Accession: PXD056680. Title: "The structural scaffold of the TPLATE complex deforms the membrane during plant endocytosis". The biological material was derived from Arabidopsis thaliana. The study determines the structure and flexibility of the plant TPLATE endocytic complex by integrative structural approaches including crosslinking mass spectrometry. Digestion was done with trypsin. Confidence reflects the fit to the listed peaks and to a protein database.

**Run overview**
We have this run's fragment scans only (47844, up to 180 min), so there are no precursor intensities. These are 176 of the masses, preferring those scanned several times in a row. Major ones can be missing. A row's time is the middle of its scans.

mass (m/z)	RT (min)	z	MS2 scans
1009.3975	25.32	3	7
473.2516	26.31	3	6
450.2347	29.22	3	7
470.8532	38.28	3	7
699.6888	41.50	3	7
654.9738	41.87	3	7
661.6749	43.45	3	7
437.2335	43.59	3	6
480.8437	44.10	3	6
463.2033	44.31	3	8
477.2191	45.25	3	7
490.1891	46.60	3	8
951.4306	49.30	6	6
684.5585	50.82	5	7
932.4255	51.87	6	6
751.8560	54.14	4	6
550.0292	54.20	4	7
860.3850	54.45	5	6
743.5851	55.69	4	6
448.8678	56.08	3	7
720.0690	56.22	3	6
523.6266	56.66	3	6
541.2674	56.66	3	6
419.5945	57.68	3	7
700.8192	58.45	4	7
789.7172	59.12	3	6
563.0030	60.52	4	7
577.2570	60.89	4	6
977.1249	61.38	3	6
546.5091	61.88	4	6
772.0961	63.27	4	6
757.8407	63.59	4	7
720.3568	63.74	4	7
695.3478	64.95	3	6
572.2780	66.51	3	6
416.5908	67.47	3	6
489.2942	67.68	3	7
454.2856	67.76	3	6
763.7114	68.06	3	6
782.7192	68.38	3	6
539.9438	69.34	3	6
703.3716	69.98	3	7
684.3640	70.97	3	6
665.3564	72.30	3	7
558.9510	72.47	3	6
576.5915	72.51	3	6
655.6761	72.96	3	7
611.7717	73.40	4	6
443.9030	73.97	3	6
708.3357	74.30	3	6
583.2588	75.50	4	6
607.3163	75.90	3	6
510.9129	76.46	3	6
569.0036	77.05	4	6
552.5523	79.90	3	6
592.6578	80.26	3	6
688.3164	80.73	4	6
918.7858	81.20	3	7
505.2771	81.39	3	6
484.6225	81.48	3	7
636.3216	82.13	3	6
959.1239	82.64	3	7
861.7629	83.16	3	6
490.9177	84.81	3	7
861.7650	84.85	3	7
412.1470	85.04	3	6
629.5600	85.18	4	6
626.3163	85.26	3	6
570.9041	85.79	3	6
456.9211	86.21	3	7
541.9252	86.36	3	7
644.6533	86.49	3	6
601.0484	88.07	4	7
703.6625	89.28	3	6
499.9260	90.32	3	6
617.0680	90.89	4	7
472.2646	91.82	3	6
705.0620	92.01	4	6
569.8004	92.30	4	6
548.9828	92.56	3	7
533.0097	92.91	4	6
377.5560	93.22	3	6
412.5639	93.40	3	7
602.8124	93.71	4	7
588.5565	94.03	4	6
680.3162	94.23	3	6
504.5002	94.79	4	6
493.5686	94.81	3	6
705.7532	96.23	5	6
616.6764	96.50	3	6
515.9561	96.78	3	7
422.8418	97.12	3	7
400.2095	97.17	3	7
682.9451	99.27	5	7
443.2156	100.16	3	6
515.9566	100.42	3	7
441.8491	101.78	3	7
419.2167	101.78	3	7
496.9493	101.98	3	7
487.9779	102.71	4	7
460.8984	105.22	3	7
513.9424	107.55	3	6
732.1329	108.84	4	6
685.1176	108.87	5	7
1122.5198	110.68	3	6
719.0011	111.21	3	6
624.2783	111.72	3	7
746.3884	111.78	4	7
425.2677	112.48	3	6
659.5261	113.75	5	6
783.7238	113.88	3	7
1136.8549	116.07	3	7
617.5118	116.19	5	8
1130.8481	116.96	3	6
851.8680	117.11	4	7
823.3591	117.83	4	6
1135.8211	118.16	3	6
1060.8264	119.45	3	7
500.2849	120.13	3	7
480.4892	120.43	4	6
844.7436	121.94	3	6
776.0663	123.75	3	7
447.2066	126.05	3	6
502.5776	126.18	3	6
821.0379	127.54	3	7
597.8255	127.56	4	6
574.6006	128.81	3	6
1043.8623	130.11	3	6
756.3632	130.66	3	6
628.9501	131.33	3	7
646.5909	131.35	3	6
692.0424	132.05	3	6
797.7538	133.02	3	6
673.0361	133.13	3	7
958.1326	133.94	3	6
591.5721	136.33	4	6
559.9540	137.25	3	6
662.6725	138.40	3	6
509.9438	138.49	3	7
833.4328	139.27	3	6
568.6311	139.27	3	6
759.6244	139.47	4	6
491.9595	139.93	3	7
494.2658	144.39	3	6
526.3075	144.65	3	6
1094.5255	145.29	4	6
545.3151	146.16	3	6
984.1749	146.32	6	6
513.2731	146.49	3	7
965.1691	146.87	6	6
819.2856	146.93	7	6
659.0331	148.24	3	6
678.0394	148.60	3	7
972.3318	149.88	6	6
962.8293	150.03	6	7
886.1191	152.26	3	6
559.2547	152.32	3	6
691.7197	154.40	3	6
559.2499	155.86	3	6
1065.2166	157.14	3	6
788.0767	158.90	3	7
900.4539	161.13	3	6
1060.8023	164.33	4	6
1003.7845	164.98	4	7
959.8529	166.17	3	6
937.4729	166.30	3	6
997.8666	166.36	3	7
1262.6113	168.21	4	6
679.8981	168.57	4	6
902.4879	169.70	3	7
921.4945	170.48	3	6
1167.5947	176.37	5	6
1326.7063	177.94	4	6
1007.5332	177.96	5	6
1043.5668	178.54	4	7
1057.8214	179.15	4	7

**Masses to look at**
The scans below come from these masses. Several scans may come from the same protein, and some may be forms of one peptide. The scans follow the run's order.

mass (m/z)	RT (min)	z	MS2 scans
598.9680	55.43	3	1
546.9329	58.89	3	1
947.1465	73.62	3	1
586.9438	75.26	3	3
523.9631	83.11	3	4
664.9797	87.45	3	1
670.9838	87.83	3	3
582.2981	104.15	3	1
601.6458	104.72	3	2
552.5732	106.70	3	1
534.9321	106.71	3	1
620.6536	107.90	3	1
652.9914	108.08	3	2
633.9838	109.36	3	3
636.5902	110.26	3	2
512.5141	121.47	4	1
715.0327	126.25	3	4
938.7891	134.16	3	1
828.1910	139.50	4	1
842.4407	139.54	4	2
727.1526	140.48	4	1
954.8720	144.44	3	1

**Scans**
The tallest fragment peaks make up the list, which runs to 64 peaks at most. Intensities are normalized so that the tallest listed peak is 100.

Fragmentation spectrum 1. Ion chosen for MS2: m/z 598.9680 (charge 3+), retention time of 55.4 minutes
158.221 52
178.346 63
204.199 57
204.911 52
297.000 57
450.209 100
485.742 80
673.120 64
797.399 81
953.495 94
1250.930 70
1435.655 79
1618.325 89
Proposed sequence: RFDAHSQGVTSLSFSR
Reliability: 60%
From: Suppressor of mec-8 and unc-52 protein homolog 1 (SMU1, Q8W117), if the peptide is right
Explained peaks:
- 797.40: y7
- 953.50: y9
- 450.21: b8 2+

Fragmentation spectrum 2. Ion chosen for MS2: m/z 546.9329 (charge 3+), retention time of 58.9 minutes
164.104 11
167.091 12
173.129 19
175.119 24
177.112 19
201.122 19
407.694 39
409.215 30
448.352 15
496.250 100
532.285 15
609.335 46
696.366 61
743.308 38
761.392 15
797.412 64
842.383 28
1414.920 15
Proposed sequence: FDAHSQGVTSLSFSR
Reliability: 99%
From: Suppressor of mec-8 and unc-52 protein homolog 1 (SMU1, Q8W117)
Explained peaks:
- 175.12: y1
- 409.22: y3
- 496.25: y4
- 609.34: y5
- 696.37: y6
- 797.41: y7
- 743.31: b7
- 842.38: b8
- 173.13: VT-CO internal
- 201.12: VT internal

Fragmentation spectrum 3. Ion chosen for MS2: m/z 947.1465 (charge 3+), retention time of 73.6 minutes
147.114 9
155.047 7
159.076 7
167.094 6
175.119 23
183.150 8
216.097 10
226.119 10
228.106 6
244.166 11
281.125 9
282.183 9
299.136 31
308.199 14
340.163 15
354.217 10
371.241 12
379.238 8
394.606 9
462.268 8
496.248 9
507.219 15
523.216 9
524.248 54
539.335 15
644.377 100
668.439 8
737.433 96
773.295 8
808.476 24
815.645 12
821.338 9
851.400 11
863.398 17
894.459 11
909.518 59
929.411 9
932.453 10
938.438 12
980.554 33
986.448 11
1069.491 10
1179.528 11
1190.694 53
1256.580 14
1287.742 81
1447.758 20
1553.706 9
Proposed sequence: PSNPQPNQSNLSQC(cam)PPLATAPTPAPVR
Reliability: 99%
From: bZIP transcription factor 18 (BZIP18, O22873)
Explained peaks:
- 175.12: y1
- 371.24: y3
- 539.34: y5
- 737.43: y7
- 808.48: y8
- 909.52: y9
- 980.55: y10
- 1190.69: y12
- 1287.74: y13
- 644.38: y13 2+
- 299.14: b3
- 524.25: b5
- 863.40: b8
- 354.22: y3-NH3
- 281.13: b3-H2O
- 507.22: b5-NH3
- 216.10: QS internal
- 226.12: PQ internal
- 282.18: PLA internal
- 308.20: PPL internal
- 340.16: NPQ internal
- 379.24: PPLA internal

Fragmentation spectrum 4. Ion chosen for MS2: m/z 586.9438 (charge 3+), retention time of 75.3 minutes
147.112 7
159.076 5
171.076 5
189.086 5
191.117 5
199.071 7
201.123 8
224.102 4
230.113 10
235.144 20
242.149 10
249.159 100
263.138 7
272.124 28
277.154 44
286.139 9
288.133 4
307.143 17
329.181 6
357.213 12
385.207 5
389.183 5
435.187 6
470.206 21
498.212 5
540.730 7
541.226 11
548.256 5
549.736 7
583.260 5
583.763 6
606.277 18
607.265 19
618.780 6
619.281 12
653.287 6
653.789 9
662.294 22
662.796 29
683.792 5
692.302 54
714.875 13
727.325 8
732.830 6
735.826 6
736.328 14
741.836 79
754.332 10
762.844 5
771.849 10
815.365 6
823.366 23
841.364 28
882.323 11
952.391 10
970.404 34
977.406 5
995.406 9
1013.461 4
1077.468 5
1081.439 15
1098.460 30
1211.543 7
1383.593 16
Proposed sequence: IYVGDIQESFHYC(cam)K
Reliability: 99%
From: Spliceosome-associated protein 130 A (SAP130A, P0DKL4)
Explained peaks:
- 147.11: y1
- 307.14: y2
- 470.21: y3
- 607.27: y4
- 754.33: y5
- 841.36: y6
- 970.40: y7
- 1098.46: y8
- 549.74: y8 2+
- 1211.54: y9
- 606.28: y9 2+
- 1383.59: y11
- 692.30: y11 2+
- 741.84: y12 2+
- 823.37: y13 2+
- 277.15: b2
- 952.39: y7-H2O
- 1081.44: y8-NH3
- 540.73: y8-H2O 2+
- 541.23: y8-NH3 2+
- 683.79: y11-NH3 2+
- 732.83: y12-H2O 2+
- 249.16: a2
- 235.14: YV-CO internal
- 242.15: IQ internal
- 263.14: YV internal
- 272.12: VGD internal
- 286.14: GDI internal
- 385.21: VGDI internal
- 435.19: YVGD internal

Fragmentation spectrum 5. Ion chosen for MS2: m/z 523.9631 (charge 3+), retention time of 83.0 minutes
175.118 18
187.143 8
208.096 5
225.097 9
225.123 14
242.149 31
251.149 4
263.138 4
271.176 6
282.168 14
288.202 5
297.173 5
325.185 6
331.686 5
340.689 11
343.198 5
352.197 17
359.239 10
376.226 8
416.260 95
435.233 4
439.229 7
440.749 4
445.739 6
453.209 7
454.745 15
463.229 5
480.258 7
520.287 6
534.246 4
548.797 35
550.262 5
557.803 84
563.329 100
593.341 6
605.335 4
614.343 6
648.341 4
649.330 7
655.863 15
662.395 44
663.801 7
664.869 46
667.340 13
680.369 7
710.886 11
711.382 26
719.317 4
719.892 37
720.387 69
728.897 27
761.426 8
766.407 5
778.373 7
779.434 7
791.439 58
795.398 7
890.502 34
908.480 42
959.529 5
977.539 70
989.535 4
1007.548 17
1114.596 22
Proposed sequence: IQTIHSVEVFGAIR
Reliability: 99%
From: Spliceosome-associated protein 130 A (SAP130A, P0DKL4)
Explained peaks:
- 175.12: y1
- 288.20: y2
- 359.24: y3
- 416.26: y4
- 563.33: y5
- 282.17: y5 2+
- 662.40: y6
- 791.44: y7
- 890.50: y8
- 977.54: y9
- 1114.60: y10
- 557.80: y10 2+
- 614.34: y11 2+
- 664.87: y12 2+
- 728.90: y13 2+
- 242.15: b2
- 343.20: b3
- 593.34: b5
- 297.17: b5 2+
- 680.37: b6
- 340.69: b6 2+
- 779.43: b7
- 908.48: b8
- 454.75: b8 2+
- 1007.55: b9
- 271.18: y2-NH3
- 959.53: y9-H2O
- 548.80: y10-H2O 2+
- 605.34: y11-H2O 2+
- 655.86: y12-H2O 2+
- 719.89: y13-H2O 2+
- 720.39: y13-NH3 2+
- 225.12: b2-NH3
- 325.19: b3-H2O
- 331.69: b6-H2O 2+
- 761.43: b7-H2O
- 445.74: b8-H2O 2+
- 989.54: b9-H2O
- 225.10: HS internal
- 251.15: IH internal
- 352.20: TIH internal
- 439.23: TIHS internal
- 453.21: HSVE internal
- 480.26: QTIH internal

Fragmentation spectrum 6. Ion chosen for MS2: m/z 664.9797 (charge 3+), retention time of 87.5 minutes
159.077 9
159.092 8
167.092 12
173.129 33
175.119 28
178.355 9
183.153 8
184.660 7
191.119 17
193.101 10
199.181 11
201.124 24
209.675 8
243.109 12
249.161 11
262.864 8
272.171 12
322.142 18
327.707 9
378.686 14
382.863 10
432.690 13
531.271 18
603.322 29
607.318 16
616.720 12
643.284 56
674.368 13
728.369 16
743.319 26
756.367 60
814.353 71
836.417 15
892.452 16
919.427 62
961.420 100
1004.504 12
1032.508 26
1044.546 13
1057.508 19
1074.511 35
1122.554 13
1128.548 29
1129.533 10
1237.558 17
Proposed sequence: RDENQLYIFADD(-h2o)C(cam)VPR
Reliability: 45%
Also possible: RDENQLYIFAD(-h2o)DC(cam)VPR [45%]
The doubt is over which residue is modified.
From: Spliceosome-associated protein 130 A (SAP130A, P0DKL4)
Explained peaks, assuming the first:
- 175.12: y1
- 272.17: y2
- 531.27: y4
- 743.32: y6
- 814.35: y7
- 961.42: y8
- 1074.51: y9
- 1237.56: y10
- 643.28: b5
- 322.14: b5 2+
- 756.37: b6
- 378.69: b6 2+
- 919.43: b7
- 1032.51: b8
- 728.37: a6
- 243.11: NQ internal

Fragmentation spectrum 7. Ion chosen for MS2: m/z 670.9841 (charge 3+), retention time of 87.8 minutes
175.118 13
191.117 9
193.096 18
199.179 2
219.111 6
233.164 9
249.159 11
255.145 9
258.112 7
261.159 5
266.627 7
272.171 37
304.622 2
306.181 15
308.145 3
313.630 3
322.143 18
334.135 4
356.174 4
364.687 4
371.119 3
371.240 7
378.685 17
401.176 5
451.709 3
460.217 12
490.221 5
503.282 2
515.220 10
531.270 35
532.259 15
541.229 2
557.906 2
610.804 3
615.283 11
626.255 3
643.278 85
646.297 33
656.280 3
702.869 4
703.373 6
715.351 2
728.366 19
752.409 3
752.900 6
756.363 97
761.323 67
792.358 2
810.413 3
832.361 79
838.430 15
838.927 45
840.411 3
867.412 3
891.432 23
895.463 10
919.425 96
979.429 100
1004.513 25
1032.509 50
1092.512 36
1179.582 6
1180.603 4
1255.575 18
Proposed sequence: RDENQLYIFADDC(cam)VPR
Reliability: 99%
From: Spliceosome-associated protein 130 A (SAP130A, P0DKL4)
Explained peaks:
- 175.12: y1
- 272.17: y2
- 371.24: y3
- 531.27: y4
- 646.30: y5
- 761.32: y6
- 832.36: y7
- 979.43: y8
- 490.22: y8 2+
- 1092.51: y9
- 1255.58: y10
- 401.18: b3
- 515.22: b4
- 258.11: b4 2+
- 643.28: b5
- 322.14: b5 2+
- 756.36: b6
- 378.69: b6 2+
- 919.43: b7
- 460.22: b7 2+
- 1032.51: b8
- 1179.58: b9
- 255.15: y2-NH3
- 626.26: b5-NH3
- 313.63: b5-NH3 2+
- 615.28: a5
- 728.37: a6
- 891.43: a7
- 1004.51: a8
- 191.12: FA-CO internal
- 219.11: FA internal
- 233.16: IF-CO internal
- 261.16: IF internal

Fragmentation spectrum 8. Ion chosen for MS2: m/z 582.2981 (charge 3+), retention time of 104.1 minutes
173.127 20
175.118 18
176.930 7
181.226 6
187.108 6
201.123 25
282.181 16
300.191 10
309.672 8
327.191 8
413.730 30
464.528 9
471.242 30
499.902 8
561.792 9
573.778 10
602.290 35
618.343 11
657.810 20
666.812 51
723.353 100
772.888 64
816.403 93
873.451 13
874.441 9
Proposed sequence: LSVSFLVSM(ox)M(ox)VLC(cam)AR
Reliability: 90%
From: At1g49000 (At1g49000, Q9M9A2)
Explained peaks:
- 175.12: y1
- 618.34: y5
- 309.67: y5 2+
- 723.35: y12 2+
- 772.89: y13 2+
- 816.40: y14 2+
- 201.12: b2
- 300.19: b3
- 282.18: b3-H2O
- 173.13: a2
- 187.11: SV internal

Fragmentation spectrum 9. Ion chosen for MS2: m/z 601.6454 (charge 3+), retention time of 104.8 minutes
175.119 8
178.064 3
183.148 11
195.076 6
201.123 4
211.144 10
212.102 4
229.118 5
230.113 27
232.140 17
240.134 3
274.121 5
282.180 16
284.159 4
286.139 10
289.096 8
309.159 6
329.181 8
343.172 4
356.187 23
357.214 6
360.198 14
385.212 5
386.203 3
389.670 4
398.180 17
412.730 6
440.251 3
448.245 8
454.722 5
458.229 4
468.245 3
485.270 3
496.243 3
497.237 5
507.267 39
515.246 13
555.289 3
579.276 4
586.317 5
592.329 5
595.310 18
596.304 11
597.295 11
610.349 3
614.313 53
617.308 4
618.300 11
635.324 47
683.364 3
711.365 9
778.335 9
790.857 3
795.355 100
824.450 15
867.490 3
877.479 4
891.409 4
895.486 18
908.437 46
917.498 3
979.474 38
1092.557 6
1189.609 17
Proposed sequence: TQVEGVPLALC(cam)QFQGR
Reliability: 99%
From: Spliceosome-associated protein 130 A (SAP130A, P0DKL4)
Explained peaks:
- 175.12: y1
- 232.14: y2
- 360.20: y3
- 507.27: y4
- 635.32: y5
- 795.36: y6
- 398.18: y6 2+
- 908.44: y7
- 454.72: y7 2+
- 979.47: y8
- 1092.56: y9
- 1189.61: y10
- 595.31: y10 2+
- 230.11: b2
- 329.18: b3
- 515.25: b5
- 614.31: b6
- 711.37: b7
- 824.45: b8
- 895.49: b9
- 343.17: y3-NH3
- 618.30: y5-NH3
- 778.34: y6-NH3
- 389.67: y6-NH3 2+
- 891.41: y7-NH3
- 212.10: b2-H2O
- 497.24: b5-H2O
- 596.30: b6-H2O
- 877.48: b9-H2O
- 586.32: a6
- 867.49: a9
- 183.15: PL-CO internal
- 201.12: VE-CO internal
- 211.14: PL internal
- 229.12: VE internal
- 274.12: LC(cam) internal
- 282.18: PLA internal
- 286.14: VEG internal
- 289.10: C(cam)Q internal

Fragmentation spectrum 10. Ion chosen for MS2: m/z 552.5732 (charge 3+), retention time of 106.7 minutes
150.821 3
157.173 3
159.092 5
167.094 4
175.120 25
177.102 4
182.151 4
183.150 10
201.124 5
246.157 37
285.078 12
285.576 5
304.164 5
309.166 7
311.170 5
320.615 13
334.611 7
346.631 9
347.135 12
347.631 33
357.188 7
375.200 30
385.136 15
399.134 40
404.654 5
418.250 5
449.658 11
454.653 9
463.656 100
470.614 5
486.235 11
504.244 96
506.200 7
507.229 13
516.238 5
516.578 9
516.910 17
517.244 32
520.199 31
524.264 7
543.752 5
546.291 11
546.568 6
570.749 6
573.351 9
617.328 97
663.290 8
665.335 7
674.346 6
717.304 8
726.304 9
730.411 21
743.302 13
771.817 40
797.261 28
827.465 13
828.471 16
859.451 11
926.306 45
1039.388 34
Proposed sequence: LGC(cam)GQVEELIEEAR with an iron(III) ion in place of three protons (+52.911 Da); the site is not settled
Reliability: 90%
From: Probable NADH dehydrogenase [ubiquinone] 1 alpha subcomplex subunit 5, mitochondrial (At5g52840, Q9FLX7)
Explained peaks:
- 175.12: y1
- 246.16: y2
- 375.20: y3
- 504.24: y4
- 617.33: y5
- 309.17: y5 2+
- 730.41: y6
- 859.45: y7
- 570.75: y9 2+
- 663.29: y11 2+
- 743.30: y12 2+
- 771.82: y13 2+
- 797.26: b7
- 926.31: b8
- 1039.39: b9
- 357.19: y3-H2O
- 486.24: y4-H2O
- 546.57: precursor-H2O 3+

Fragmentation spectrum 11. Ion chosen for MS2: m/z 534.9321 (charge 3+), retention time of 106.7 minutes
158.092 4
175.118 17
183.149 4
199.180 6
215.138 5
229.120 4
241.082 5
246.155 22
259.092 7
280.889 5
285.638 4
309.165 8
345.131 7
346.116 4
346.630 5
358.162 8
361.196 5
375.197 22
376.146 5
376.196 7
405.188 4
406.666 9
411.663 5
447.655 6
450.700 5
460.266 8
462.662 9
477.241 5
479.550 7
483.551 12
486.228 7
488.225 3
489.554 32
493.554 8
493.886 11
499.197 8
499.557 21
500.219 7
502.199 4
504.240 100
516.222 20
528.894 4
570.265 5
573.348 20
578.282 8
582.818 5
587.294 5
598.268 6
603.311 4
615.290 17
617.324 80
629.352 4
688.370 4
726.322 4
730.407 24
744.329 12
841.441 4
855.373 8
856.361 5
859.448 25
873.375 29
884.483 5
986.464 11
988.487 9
Relative to scan 10, this peptide measures about 52.92 Da lighter. The peaks in common include that scan's y1, y2, y3, y4, y5, y5 2+, y6 and y7. Shifted by that mass: scan 10's b7 to 744.33, b8 to 873.38, b9 to 986.46.
Proposed sequence: LGC(cam)GQVEELIEEAR
Reliability: 99%
From: Probable NADH dehydrogenase [ubiquinone] 1 alpha subcomplex subunit 5, mitochondrial (At5g52840, Q9FLX7)
Explained peaks:
- 175.12: y1
- 246.16: y2
- 375.20: y3
- 504.24: y4
- 617.32: y5
- 309.17: y5 2+
- 730.41: y6
- 859.45: y7
- 988.49: y8
- 516.22: b5
- 615.29: b6
- 744.33: b7
- 873.38: b8
- 986.46: b9
- 158.09: y1-NH3
- 486.23: y4-H2O
- 841.44: y7-H2O
- 499.20: b5-NH3
- 598.27: b6-NH3
- 726.32: b7-H2O
- 488.23: a5
- 587.29: a6
- 241.08: EE-H2O internal
- 259.09: EE internal
- 346.12: C(cam)GQ internal
- 358.16: VEE internal

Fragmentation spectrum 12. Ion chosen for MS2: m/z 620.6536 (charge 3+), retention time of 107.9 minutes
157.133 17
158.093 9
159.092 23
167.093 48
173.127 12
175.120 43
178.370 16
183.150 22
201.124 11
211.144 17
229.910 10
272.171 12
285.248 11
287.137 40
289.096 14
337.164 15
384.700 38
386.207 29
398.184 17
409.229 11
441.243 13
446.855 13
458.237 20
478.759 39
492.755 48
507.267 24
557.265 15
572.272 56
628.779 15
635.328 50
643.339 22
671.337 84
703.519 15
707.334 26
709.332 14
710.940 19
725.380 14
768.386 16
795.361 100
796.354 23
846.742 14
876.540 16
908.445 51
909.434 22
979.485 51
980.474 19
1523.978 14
Compared with scan 9, the neutral mass is about 57.02 Da heavier. Recurring here: scan 9's y1, y4, y5, y6, y6 2+, y7 and y8. Moved by the same mass: scan 9's b2 to 287.14, b3 to 386.21, b5 to 572.27, b6 to 671.34, b7 to 768.39.
Proposed sequence: (cam)-TQVEGVPLALC(cam)QFQGR
Reliability: 65%
From: Spliceosome-associated protein 130 A (SAP130A, P0DKL4), if the peptide is right
Explained peaks:
- 175.12: y1
- 507.27: y4
- 635.33: y5
- 795.36: y6
- 398.18: y6 2+
- 908.45: y7
- 979.49: y8
- 287.14: b2
- 386.21: b3
- 572.27: b5
- 671.34: b6
- 768.39: b7
- 158.09: y1-NH3
- 183.15: PL-CO internal
- 211.14: PL internal
- 289.10: C(cam)Q internal

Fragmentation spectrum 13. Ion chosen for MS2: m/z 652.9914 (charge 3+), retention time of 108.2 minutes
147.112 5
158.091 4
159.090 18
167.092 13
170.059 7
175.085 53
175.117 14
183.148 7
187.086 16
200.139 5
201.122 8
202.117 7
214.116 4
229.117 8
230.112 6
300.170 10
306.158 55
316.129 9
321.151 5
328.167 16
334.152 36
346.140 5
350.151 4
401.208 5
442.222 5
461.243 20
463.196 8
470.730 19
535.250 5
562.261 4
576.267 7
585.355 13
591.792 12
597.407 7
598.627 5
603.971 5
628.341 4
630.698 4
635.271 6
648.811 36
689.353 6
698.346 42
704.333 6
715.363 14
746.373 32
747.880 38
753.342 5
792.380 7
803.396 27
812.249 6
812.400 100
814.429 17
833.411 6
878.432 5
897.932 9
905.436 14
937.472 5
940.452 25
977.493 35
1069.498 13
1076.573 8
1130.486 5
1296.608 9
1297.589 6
Proposed sequence: FWEVVNLEH(cam)GIDQTGR
Reliability: 70%
From: Tubulin beta-7 chain (TUBB7, P29515), if the peptide is right
Explained peaks:
- 175.12: y1
- 461.24: y4
- 576.27: y5
- 689.35: y6
- 746.37: y7
- 940.45: y8
- 470.73: y8 2+
- 1069.50: y9
- 535.25: y9 2+
- 591.79: y10 2+
- 1296.61: y11
- 648.81: y11 2+
- 698.35: y12 2+
- 747.88: y13 2+
- 812.40: y14 2+
- 905.44: y15 2+
- 334.15: b2
- 463.20: b3
- 562.26: b4
- 158.09: y1-NH3
- 803.40: y14-H2O 2+
- 306.16: a2
- 201.12: EV-CO internal
- 202.12: QT-CO internal
- 214.12: VN internal
- 229.12: EV internal
- 230.11: QT internal
- 316.13: WE internal
- 442.22: EVVN internal
- 159.09: imm W

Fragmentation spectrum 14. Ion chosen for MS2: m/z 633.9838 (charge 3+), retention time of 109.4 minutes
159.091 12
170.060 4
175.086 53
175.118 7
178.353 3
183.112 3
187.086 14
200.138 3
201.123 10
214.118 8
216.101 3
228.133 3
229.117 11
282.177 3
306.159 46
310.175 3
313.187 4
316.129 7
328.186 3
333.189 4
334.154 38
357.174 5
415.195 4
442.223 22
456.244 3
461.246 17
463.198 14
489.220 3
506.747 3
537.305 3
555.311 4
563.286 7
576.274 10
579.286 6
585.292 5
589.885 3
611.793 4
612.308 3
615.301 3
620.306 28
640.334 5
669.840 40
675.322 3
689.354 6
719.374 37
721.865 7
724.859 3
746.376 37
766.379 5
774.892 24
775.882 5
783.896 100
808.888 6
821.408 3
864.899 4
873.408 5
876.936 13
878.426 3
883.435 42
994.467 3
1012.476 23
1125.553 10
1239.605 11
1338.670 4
Proposed sequence: FWEVVNLEHGIDQTGR
Reliability: 99%
From: Tubulin beta-7 chain (TUBB7, P29515)
Explained peaks:
- 175.12: y1
- 333.19: y3
- 461.25: y4
- 576.27: y5
- 689.35: y6
- 746.38: y7
- 883.44: y8
- 442.22: y8 2+
- 1012.48: y9
- 506.75: y9 2+
- 1125.55: y10
- 563.29: y10 2+
- 1239.61: y11
- 620.31: y11 2+
- 1338.67: y12
- 669.84: y12 2+
- 719.37: y13 2+
- 783.90: y14 2+
- 876.94: y15 2+
- 334.15: b2
- 463.20: b3
- 994.47: y9-H2O
- 611.79: y11-NH3 2+
- 774.89: y14-H2O 2+
- 306.16: a2
- 200.14: NL-CO internal
- 201.12: EV-CO internal
- 214.12: VN internal
- 228.13: NL internal
- 229.12: EV internal
- 310.18: EVV-H2O internal
- 313.19: VVN internal
- 316.13: WE internal
- 328.19: EVV internal
- 357.17: NLE internal
- 415.20: WEV internal
- 456.24: VNLE internal
- 159.09: imm W

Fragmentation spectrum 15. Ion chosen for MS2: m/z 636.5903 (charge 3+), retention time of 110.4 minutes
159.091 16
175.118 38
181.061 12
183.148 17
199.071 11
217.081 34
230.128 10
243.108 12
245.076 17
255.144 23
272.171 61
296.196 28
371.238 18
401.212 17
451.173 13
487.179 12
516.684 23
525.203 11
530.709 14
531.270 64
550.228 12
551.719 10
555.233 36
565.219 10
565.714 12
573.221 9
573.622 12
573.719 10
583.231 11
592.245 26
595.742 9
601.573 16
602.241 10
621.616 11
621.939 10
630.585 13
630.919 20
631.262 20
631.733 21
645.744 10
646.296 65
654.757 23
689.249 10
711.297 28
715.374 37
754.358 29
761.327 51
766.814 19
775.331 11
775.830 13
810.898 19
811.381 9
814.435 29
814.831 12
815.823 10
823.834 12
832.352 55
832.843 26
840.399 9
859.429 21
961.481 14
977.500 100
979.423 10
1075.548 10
Compared with scan 7, the neutral mass is about 103.18 Da lighter. Shared peaks include that scan's y1, y2, y3, y4 and y5.
Proposed sequence: DENQLYIFADDC(cam)VPR, carrying an iron(III) ion in place of three protons (+52.911 Da) at an undetermined site
Reliability: 90%
From: Spliceosome-associated protein 130 A (SAP130A, P0DKL4)
Explained peaks:
- 175.12: y1
- 272.17: y2
- 371.24: y3
- 531.27: y4
- 646.30: y5
- 516.68: y8 2+
- 573.22: y9 2+
- 654.76: y10 2+
- 711.30: y11 2+
- 775.33: y12 2+
- 832.35: y13 2+
- 555.23: y13 3+
- 245.08: b2
- 487.18: b4
- 255.14: y2-NH3
- 645.74: y10-H2O 2+
- 766.81: y12-NH3 2+
- 823.83: y13-NH3 2+
- 583.23: b5-NH3
- 217.08: a2
- 630.59: precursor-H2O 3+
- 630.92: precursor-NH3 3+
- 243.11: NQ internal
- 573.72: y9 2+ iso1
- 775.83: y12 2+ iso1

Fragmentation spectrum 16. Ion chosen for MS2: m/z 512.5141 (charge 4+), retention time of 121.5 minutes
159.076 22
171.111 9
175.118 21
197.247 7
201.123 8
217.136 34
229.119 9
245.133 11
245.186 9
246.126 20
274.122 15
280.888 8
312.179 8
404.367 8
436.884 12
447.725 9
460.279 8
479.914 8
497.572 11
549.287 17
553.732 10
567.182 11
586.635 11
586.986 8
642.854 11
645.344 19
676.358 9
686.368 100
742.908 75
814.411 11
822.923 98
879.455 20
Proposed sequence: SAMLC(cam)LSSRPWLGYIHR
Reliability: 99%
From: Spliceosome-associated protein 130 A (SAP130A, P0DKL4)
Explained peaks:
- 175.12: y1
- 312.18: y2
- 645.34: y5
- 642.85: y10 2+
- 686.37: y11 2+
- 742.91: y12 2+
- 822.92: y13 2+
- 879.46: y14 2+
- 159.08: b2
- 814.41: y13-NH3 2+
- 171.11: LG internal
- 201.12: LS internal
- 217.14: ML-CO internal
- 245.13: ML internal
- 246.13: LC(cam)-CO internal
- 274.12: LC(cam) internal

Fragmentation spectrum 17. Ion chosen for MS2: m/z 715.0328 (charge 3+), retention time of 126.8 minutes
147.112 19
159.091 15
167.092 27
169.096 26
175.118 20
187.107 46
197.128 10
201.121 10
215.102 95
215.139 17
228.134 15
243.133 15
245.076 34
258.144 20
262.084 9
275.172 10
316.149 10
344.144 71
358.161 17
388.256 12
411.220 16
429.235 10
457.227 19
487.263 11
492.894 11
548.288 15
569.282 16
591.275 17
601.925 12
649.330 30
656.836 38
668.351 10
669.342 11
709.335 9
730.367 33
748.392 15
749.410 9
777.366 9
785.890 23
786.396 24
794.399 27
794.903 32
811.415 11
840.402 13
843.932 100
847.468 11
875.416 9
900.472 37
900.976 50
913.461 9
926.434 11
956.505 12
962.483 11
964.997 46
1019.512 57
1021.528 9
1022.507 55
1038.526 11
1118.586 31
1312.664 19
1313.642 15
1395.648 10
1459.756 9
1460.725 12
Proposed sequence: VDEIVQFH(cam)VGDVVTC(cam)LQK
Reliability: 90%
From: Spliceosome-associated protein 130 A (SAP130A, P0DKL4)
Explained peaks:
- 147.11: y1
- 275.17: y2
- 388.26: y3
- 548.29: y4
- 649.33: y5
- 748.39: y6
- 847.47: y7
- 962.48: y8
- 1019.51: y9
- 1118.59: y10
- 1312.66: y11
- 656.84: y11 2+
- 730.37: y12 2+
- 794.40: y13 2+
- 843.93: y14 2+
- 900.47: y15 2+
- 965.00: y16 2+
- 1022.51: y17 2+
- 215.10: b2
- 344.14: b3
- 457.23: b4
- 258.14: y2-NH3
- 785.89: y13-NH3 2+
- 187.11: a2
- 316.15: a3
- 429.24: a4
- 201.12: VT internal
- 215.14: EI-CO internal
- 228.13: VQ internal
- 243.13: EI internal
- 245.08: DE internal
- 262.08: TC(cam) internal
- 358.16: DEI internal
- 569.28: VQFH(cam) internal
- 786.40: y13-NH3 2+ iso1
- 794.90: y13 2+ iso1
- 900.98: y15 2+ iso1

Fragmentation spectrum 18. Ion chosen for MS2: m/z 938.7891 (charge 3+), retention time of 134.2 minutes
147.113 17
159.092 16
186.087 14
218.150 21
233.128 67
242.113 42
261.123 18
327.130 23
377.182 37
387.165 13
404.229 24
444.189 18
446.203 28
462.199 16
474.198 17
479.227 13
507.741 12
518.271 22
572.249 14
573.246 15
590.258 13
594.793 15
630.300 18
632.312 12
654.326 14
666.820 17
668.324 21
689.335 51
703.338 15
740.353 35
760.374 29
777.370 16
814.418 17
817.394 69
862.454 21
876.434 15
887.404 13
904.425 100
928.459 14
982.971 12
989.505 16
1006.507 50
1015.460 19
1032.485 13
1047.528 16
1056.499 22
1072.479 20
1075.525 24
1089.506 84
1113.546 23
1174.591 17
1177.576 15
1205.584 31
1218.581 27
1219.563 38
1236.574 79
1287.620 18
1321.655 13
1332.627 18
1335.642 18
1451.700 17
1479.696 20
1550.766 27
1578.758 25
Proposed sequence: SGPYGQIFRPDNFVFGQSGAGNNWAK
Reliability: 99%
From: Tubulin beta-7 chain (TUBB7, P29515) (or a close relative)
Explained peaks:
- 147.11: y1
- 218.15: y2
- 404.23: y3
- 518.27: y4
- 632.31: y5
- 689.34: y6
- 760.37: y7
- 817.39: y8
- 904.43: y9
- 1032.49: y10
- 1089.51: y11
- 1236.57: y12
- 1335.64: y13
- 668.32: y13 2+
- 982.97: y18 2+
- 1056.50: y19 2+
- 1205.58: y22 2+
- 242.11: b3
- 462.20: b5
- 590.26: b6
- 703.34: b7
- 1006.51: b9
- 1218.58: b11
- 1332.63: b12
- 666.82: b12 2+
- 1479.70: b13
- 740.35: b13 2+
- 1578.76: b14
- 887.40: y9-NH3
- 1015.46: y10-NH3
- 507.74: y10-H2O 2+
- 1072.48: y11-NH3
- 387.17: b4-H2O
- 444.19: b5-H2O
- 572.25: b6-H2O
- 1451.70: a13
- 1550.77: a14
- 186.09: GQ internal
- 233.13: PY-CO internal
- 261.12: PY internal
- 327.13: PDN internal
- 446.20: PYGQ internal
- 474.20: PDNF internal
- 159.09: imm W

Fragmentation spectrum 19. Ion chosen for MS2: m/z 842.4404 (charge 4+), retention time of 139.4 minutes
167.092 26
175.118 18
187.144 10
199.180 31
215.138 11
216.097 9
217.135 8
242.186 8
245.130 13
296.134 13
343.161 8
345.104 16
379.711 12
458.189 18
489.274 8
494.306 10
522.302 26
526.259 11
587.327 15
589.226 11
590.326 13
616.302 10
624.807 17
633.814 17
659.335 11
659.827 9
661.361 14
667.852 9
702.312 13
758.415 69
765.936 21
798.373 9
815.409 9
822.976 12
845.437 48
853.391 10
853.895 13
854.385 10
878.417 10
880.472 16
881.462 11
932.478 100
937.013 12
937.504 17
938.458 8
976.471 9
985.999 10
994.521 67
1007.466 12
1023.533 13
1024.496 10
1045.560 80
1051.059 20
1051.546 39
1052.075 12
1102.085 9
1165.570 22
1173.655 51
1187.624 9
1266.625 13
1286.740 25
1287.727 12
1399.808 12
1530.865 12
Proposed sequence: IITH(cam)PNFNGNTLDNDIMLIKLSSPATLNSR
Reliability: 40%
Also possible: (cam)-IITHPNFNGNTLDNDIMLIKLSSPATLNSR [30%]
The doubt is over which residue is modified.
From: Trypsin (P00761, Sus scrofa), a common contaminant, if the peptide is right
Explained peaks, assuming the first:
- 175.12: y1
- 489.27: y4
- 590.33: y5
- 661.36: y6
- 758.42: y7
- 379.71: y7 2+
- 932.48: y9
- 1045.56: y10
- 1173.66: y11
- 587.33: y11 2+
- 1286.74: y12
- 1530.87: y14
- 765.94: y14 2+
- 937.01: y17 2+
- 1051.06: y19 2+
- 522.30: b4
- 880.47: b7
- 1165.57: b10
- 1266.63: b11
- 633.81: b11 2+
- 624.81: b11-H2O 2+
- 853.39: b15-H2O 2+
- 853.90: b15-NH3 2+
- 199.18: a2
- 494.31: a4
- 187.14: IT-CO internal
- 215.14: IT internal
- 216.10: NT internal
- 217.14: IM-CO internal
- 242.19: IK internal
- 245.13: IM internal
- 296.13: TH(cam) internal
- 343.16: LDN internal
- 345.10: DND internal
- 458.19: LDND internal

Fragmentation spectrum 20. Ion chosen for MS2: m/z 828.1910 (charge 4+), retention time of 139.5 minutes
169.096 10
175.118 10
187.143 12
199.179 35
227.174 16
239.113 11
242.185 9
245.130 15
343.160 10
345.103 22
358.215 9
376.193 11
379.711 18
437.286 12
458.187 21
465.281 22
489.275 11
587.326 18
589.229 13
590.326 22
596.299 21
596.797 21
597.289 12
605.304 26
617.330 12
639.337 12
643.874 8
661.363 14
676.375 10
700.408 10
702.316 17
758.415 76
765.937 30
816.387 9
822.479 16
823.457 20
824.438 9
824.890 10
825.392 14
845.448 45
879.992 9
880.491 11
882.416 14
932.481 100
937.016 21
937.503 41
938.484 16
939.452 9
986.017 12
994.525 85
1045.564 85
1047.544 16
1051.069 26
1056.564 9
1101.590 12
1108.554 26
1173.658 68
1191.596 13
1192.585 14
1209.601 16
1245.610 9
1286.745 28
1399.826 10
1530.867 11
Proposed sequence: IITHPNFNGNTLDNDIMLIKLSSPATLNSR
Reliability: 99%
From: Trypsin (P00761, Sus scrofa), a common contaminant
Explained peaks:
- 175.12: y1
- 376.19: y3
- 489.28: y4
- 590.33: y5
- 661.36: y6
- 758.42: y7
- 379.71: y7 2+
- 845.45: y8
- 932.48: y9
- 1045.56: y10
- 1173.66: y11
- 1286.75: y12
- 643.87: y12 2+
- 1399.83: y13
- 1530.87: y14
- 765.94: y14 2+
- 822.48: y15 2+
- 879.99: y16 2+
- 937.02: y17 2+
- 1051.07: y19 2+
- 1101.59: y20 2+
- 227.17: b2
- 465.28: b4
- 676.38: b6
- 1108.55: b10
- 1209.60: b11
- 605.30: b11 2+
- 986.02: y18-NH3 2+
- 1191.60: b11-H2O
- 1192.59: b11-NH3
- 596.30: b11-H2O 2+
- 596.80: b11-NH3 2+
- 824.89: b15-H2O 2+
- 199.18: a2
- 437.29: a4
- 169.10: PA internal
- 239.11: TH internal
- 242.19: IK internal
- 245.13: IM internal
- 343.16: LDN internal
- 345.10: DND internal
- 358.22: IML internal
- 458.19: LDND internal
- 825.39: b15-H2O 2+ iso1
- 880.49: y16 2+ iso1

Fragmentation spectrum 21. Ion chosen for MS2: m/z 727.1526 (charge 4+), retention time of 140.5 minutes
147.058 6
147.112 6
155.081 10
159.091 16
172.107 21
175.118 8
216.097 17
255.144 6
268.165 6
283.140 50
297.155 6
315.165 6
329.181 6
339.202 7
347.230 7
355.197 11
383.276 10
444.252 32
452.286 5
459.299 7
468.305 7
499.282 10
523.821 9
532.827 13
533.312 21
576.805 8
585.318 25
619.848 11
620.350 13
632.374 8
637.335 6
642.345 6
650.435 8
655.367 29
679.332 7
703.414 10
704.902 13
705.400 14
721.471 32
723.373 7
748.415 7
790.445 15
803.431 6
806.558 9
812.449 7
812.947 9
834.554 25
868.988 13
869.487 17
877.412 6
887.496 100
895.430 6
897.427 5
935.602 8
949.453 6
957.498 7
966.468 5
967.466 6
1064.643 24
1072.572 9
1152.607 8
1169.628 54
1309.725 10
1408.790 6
Proposed sequence: unassigned

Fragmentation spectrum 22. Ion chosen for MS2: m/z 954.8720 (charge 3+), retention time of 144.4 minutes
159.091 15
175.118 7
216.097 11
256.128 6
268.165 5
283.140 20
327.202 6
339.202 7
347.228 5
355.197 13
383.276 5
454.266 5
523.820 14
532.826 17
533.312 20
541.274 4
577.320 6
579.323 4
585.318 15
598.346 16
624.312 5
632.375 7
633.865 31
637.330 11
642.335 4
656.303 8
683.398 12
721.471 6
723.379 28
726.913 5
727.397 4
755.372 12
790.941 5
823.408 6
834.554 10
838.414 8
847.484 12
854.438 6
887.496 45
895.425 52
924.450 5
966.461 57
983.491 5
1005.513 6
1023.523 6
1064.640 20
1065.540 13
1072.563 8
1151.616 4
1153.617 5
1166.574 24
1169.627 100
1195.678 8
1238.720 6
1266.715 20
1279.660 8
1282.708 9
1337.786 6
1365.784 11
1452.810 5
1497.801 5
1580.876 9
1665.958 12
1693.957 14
Proposed sequence: ILRPGLAITEMAVSQLPGQPSAVWTVK
Reliability: 99%
From: Spliceosome-associated protein 130 A (SAP130A, P0DKL4)
Explained peaks:
- 347.23: y3
- 533.31: y4
- 632.38: y5
- 887.50: y8
- 1169.63: y11
- 585.32: y11 2+
- 1282.71: y12
- 1497.80: y14
- 383.28: b3
- 721.47: b7
- 834.55: b8
- 1064.64: b10
- 532.83: b10 2+
- 1195.68: b11
- 598.35: b11 2+
- 1266.72: b12
- 633.87: b12 2+
- 1365.78: b13
- 683.40: b13 2+
- 1452.81: b14
- 726.91: b14 2+
- 1580.88: b15
- 790.94: b15 2+
- 1693.96: b16
- 847.48: b16 2+
- 1151.62: y11-H2O
- 523.82: b10-H2O 2+
- 1238.72: a12
- 1337.79: a13
- 1665.96: a16
- 216.10: SQ internal
- 256.13: PSA internal
- 268.17: PGL internal
- 283.14: PGQ internal
- 339.20: QLP internal
- 355.20: PSAV internal
- 541.27: PSAVW internal
- 159.09: imm W

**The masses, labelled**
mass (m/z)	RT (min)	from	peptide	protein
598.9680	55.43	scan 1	RFDAHSQGVTSLSFSR (uncertain)	SMU1, if the peptide is right
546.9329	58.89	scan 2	FDAHSQGVTSLSFSR	SMU1
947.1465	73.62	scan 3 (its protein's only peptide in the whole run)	PSNPQPNQSNLSQC(cam)PPLATAPTPAPVR	BZIP18 (rests on one peptide)
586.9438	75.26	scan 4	IYVGDIQESFHYC(cam)K	SAP130A
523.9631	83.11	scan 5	IQTIHSVEVFGAIR	SAP130A
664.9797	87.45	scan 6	RDENQLYIFADD(-h2o)C(cam)VPR (site uncertain)	SAP130A
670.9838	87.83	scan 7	RDENQLYIFADDC(cam)VPR	SAP130A
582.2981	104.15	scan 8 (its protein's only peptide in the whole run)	LSVSFLVSM(ox)M(ox)VLC(cam)AR	At1g49000 (Q9M9A2) (rests on one peptide)
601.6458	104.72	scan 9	TQVEGVPLALC(cam)QFQGR	SAP130A
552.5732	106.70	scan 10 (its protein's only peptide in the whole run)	LGC(cam)GQVEELIEEAR, carrying an iron(III) ion in place of three protons (+52.911 Da) at an undetermined site	At5g52840 (rests on one peptide)
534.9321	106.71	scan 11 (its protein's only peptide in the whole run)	LGC(cam)GQVEELIEEAR	At5g52840 (rests on one peptide)
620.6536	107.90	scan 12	(cam)-TQVEGVPLALC(cam)QFQGR (uncertain)	SAP130A, if the peptide is right
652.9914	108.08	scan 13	FWEVVNLEH(cam)GIDQTGR (uncertain)	TUBB7, if the peptide is right
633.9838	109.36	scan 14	FWEVVNLEHGIDQTGR	TUBB7
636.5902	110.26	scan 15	DENQLYIFADDC(cam)VPR plus an iron(III) ion in place of three protons (+52.911 Da), site not determined	SAP130A
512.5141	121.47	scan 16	SAMLC(cam)LSSRPWLGYIHR	SAP130A
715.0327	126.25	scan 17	VDEIVQFH(cam)VGDVVTC(cam)LQK	SAP130A
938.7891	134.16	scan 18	SGPYGQIFRPDNFVFGQSGAGNNWAK	TUBB7 (or a close relative)
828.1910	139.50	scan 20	IITHPNFNGNTLDNDIMLIKLSSPATLNSR	Trypsin (P00761) of Sus scrofa, a contaminant
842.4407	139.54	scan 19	IITH(cam)PNFNGNTLDNDIMLIKLSSPATLNSR (only a guess)	Trypsin (P00761) of Sus scrofa, a contaminant, if the peptide is right
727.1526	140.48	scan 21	unknown	-
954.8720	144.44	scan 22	ILRPGLAITEMAVSQLPGQPSAVWTVK	SAP130A

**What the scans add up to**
- Scans 4, 5, 6, 7, 9, 15, 16, 17 and 22: 8 peptides of Spliceosome-associated protein 130 A (SAP130A, P0DKL4). These scans cover residues 49-62, 435-461, 705-721, 941-956, 998-1011, 1014-1029 and 1087-1104 of its 1214 residues. Scan 12 may belong here too.
- Scans 14 and 18: 2 peptides of Tubulin beta-7 chain (TUBB7, P29515). These scans cover residues 20-35 and 78-103 of its 449 residues. 1 of the peptides could also come from a close relative. Scan 13 may belong here too.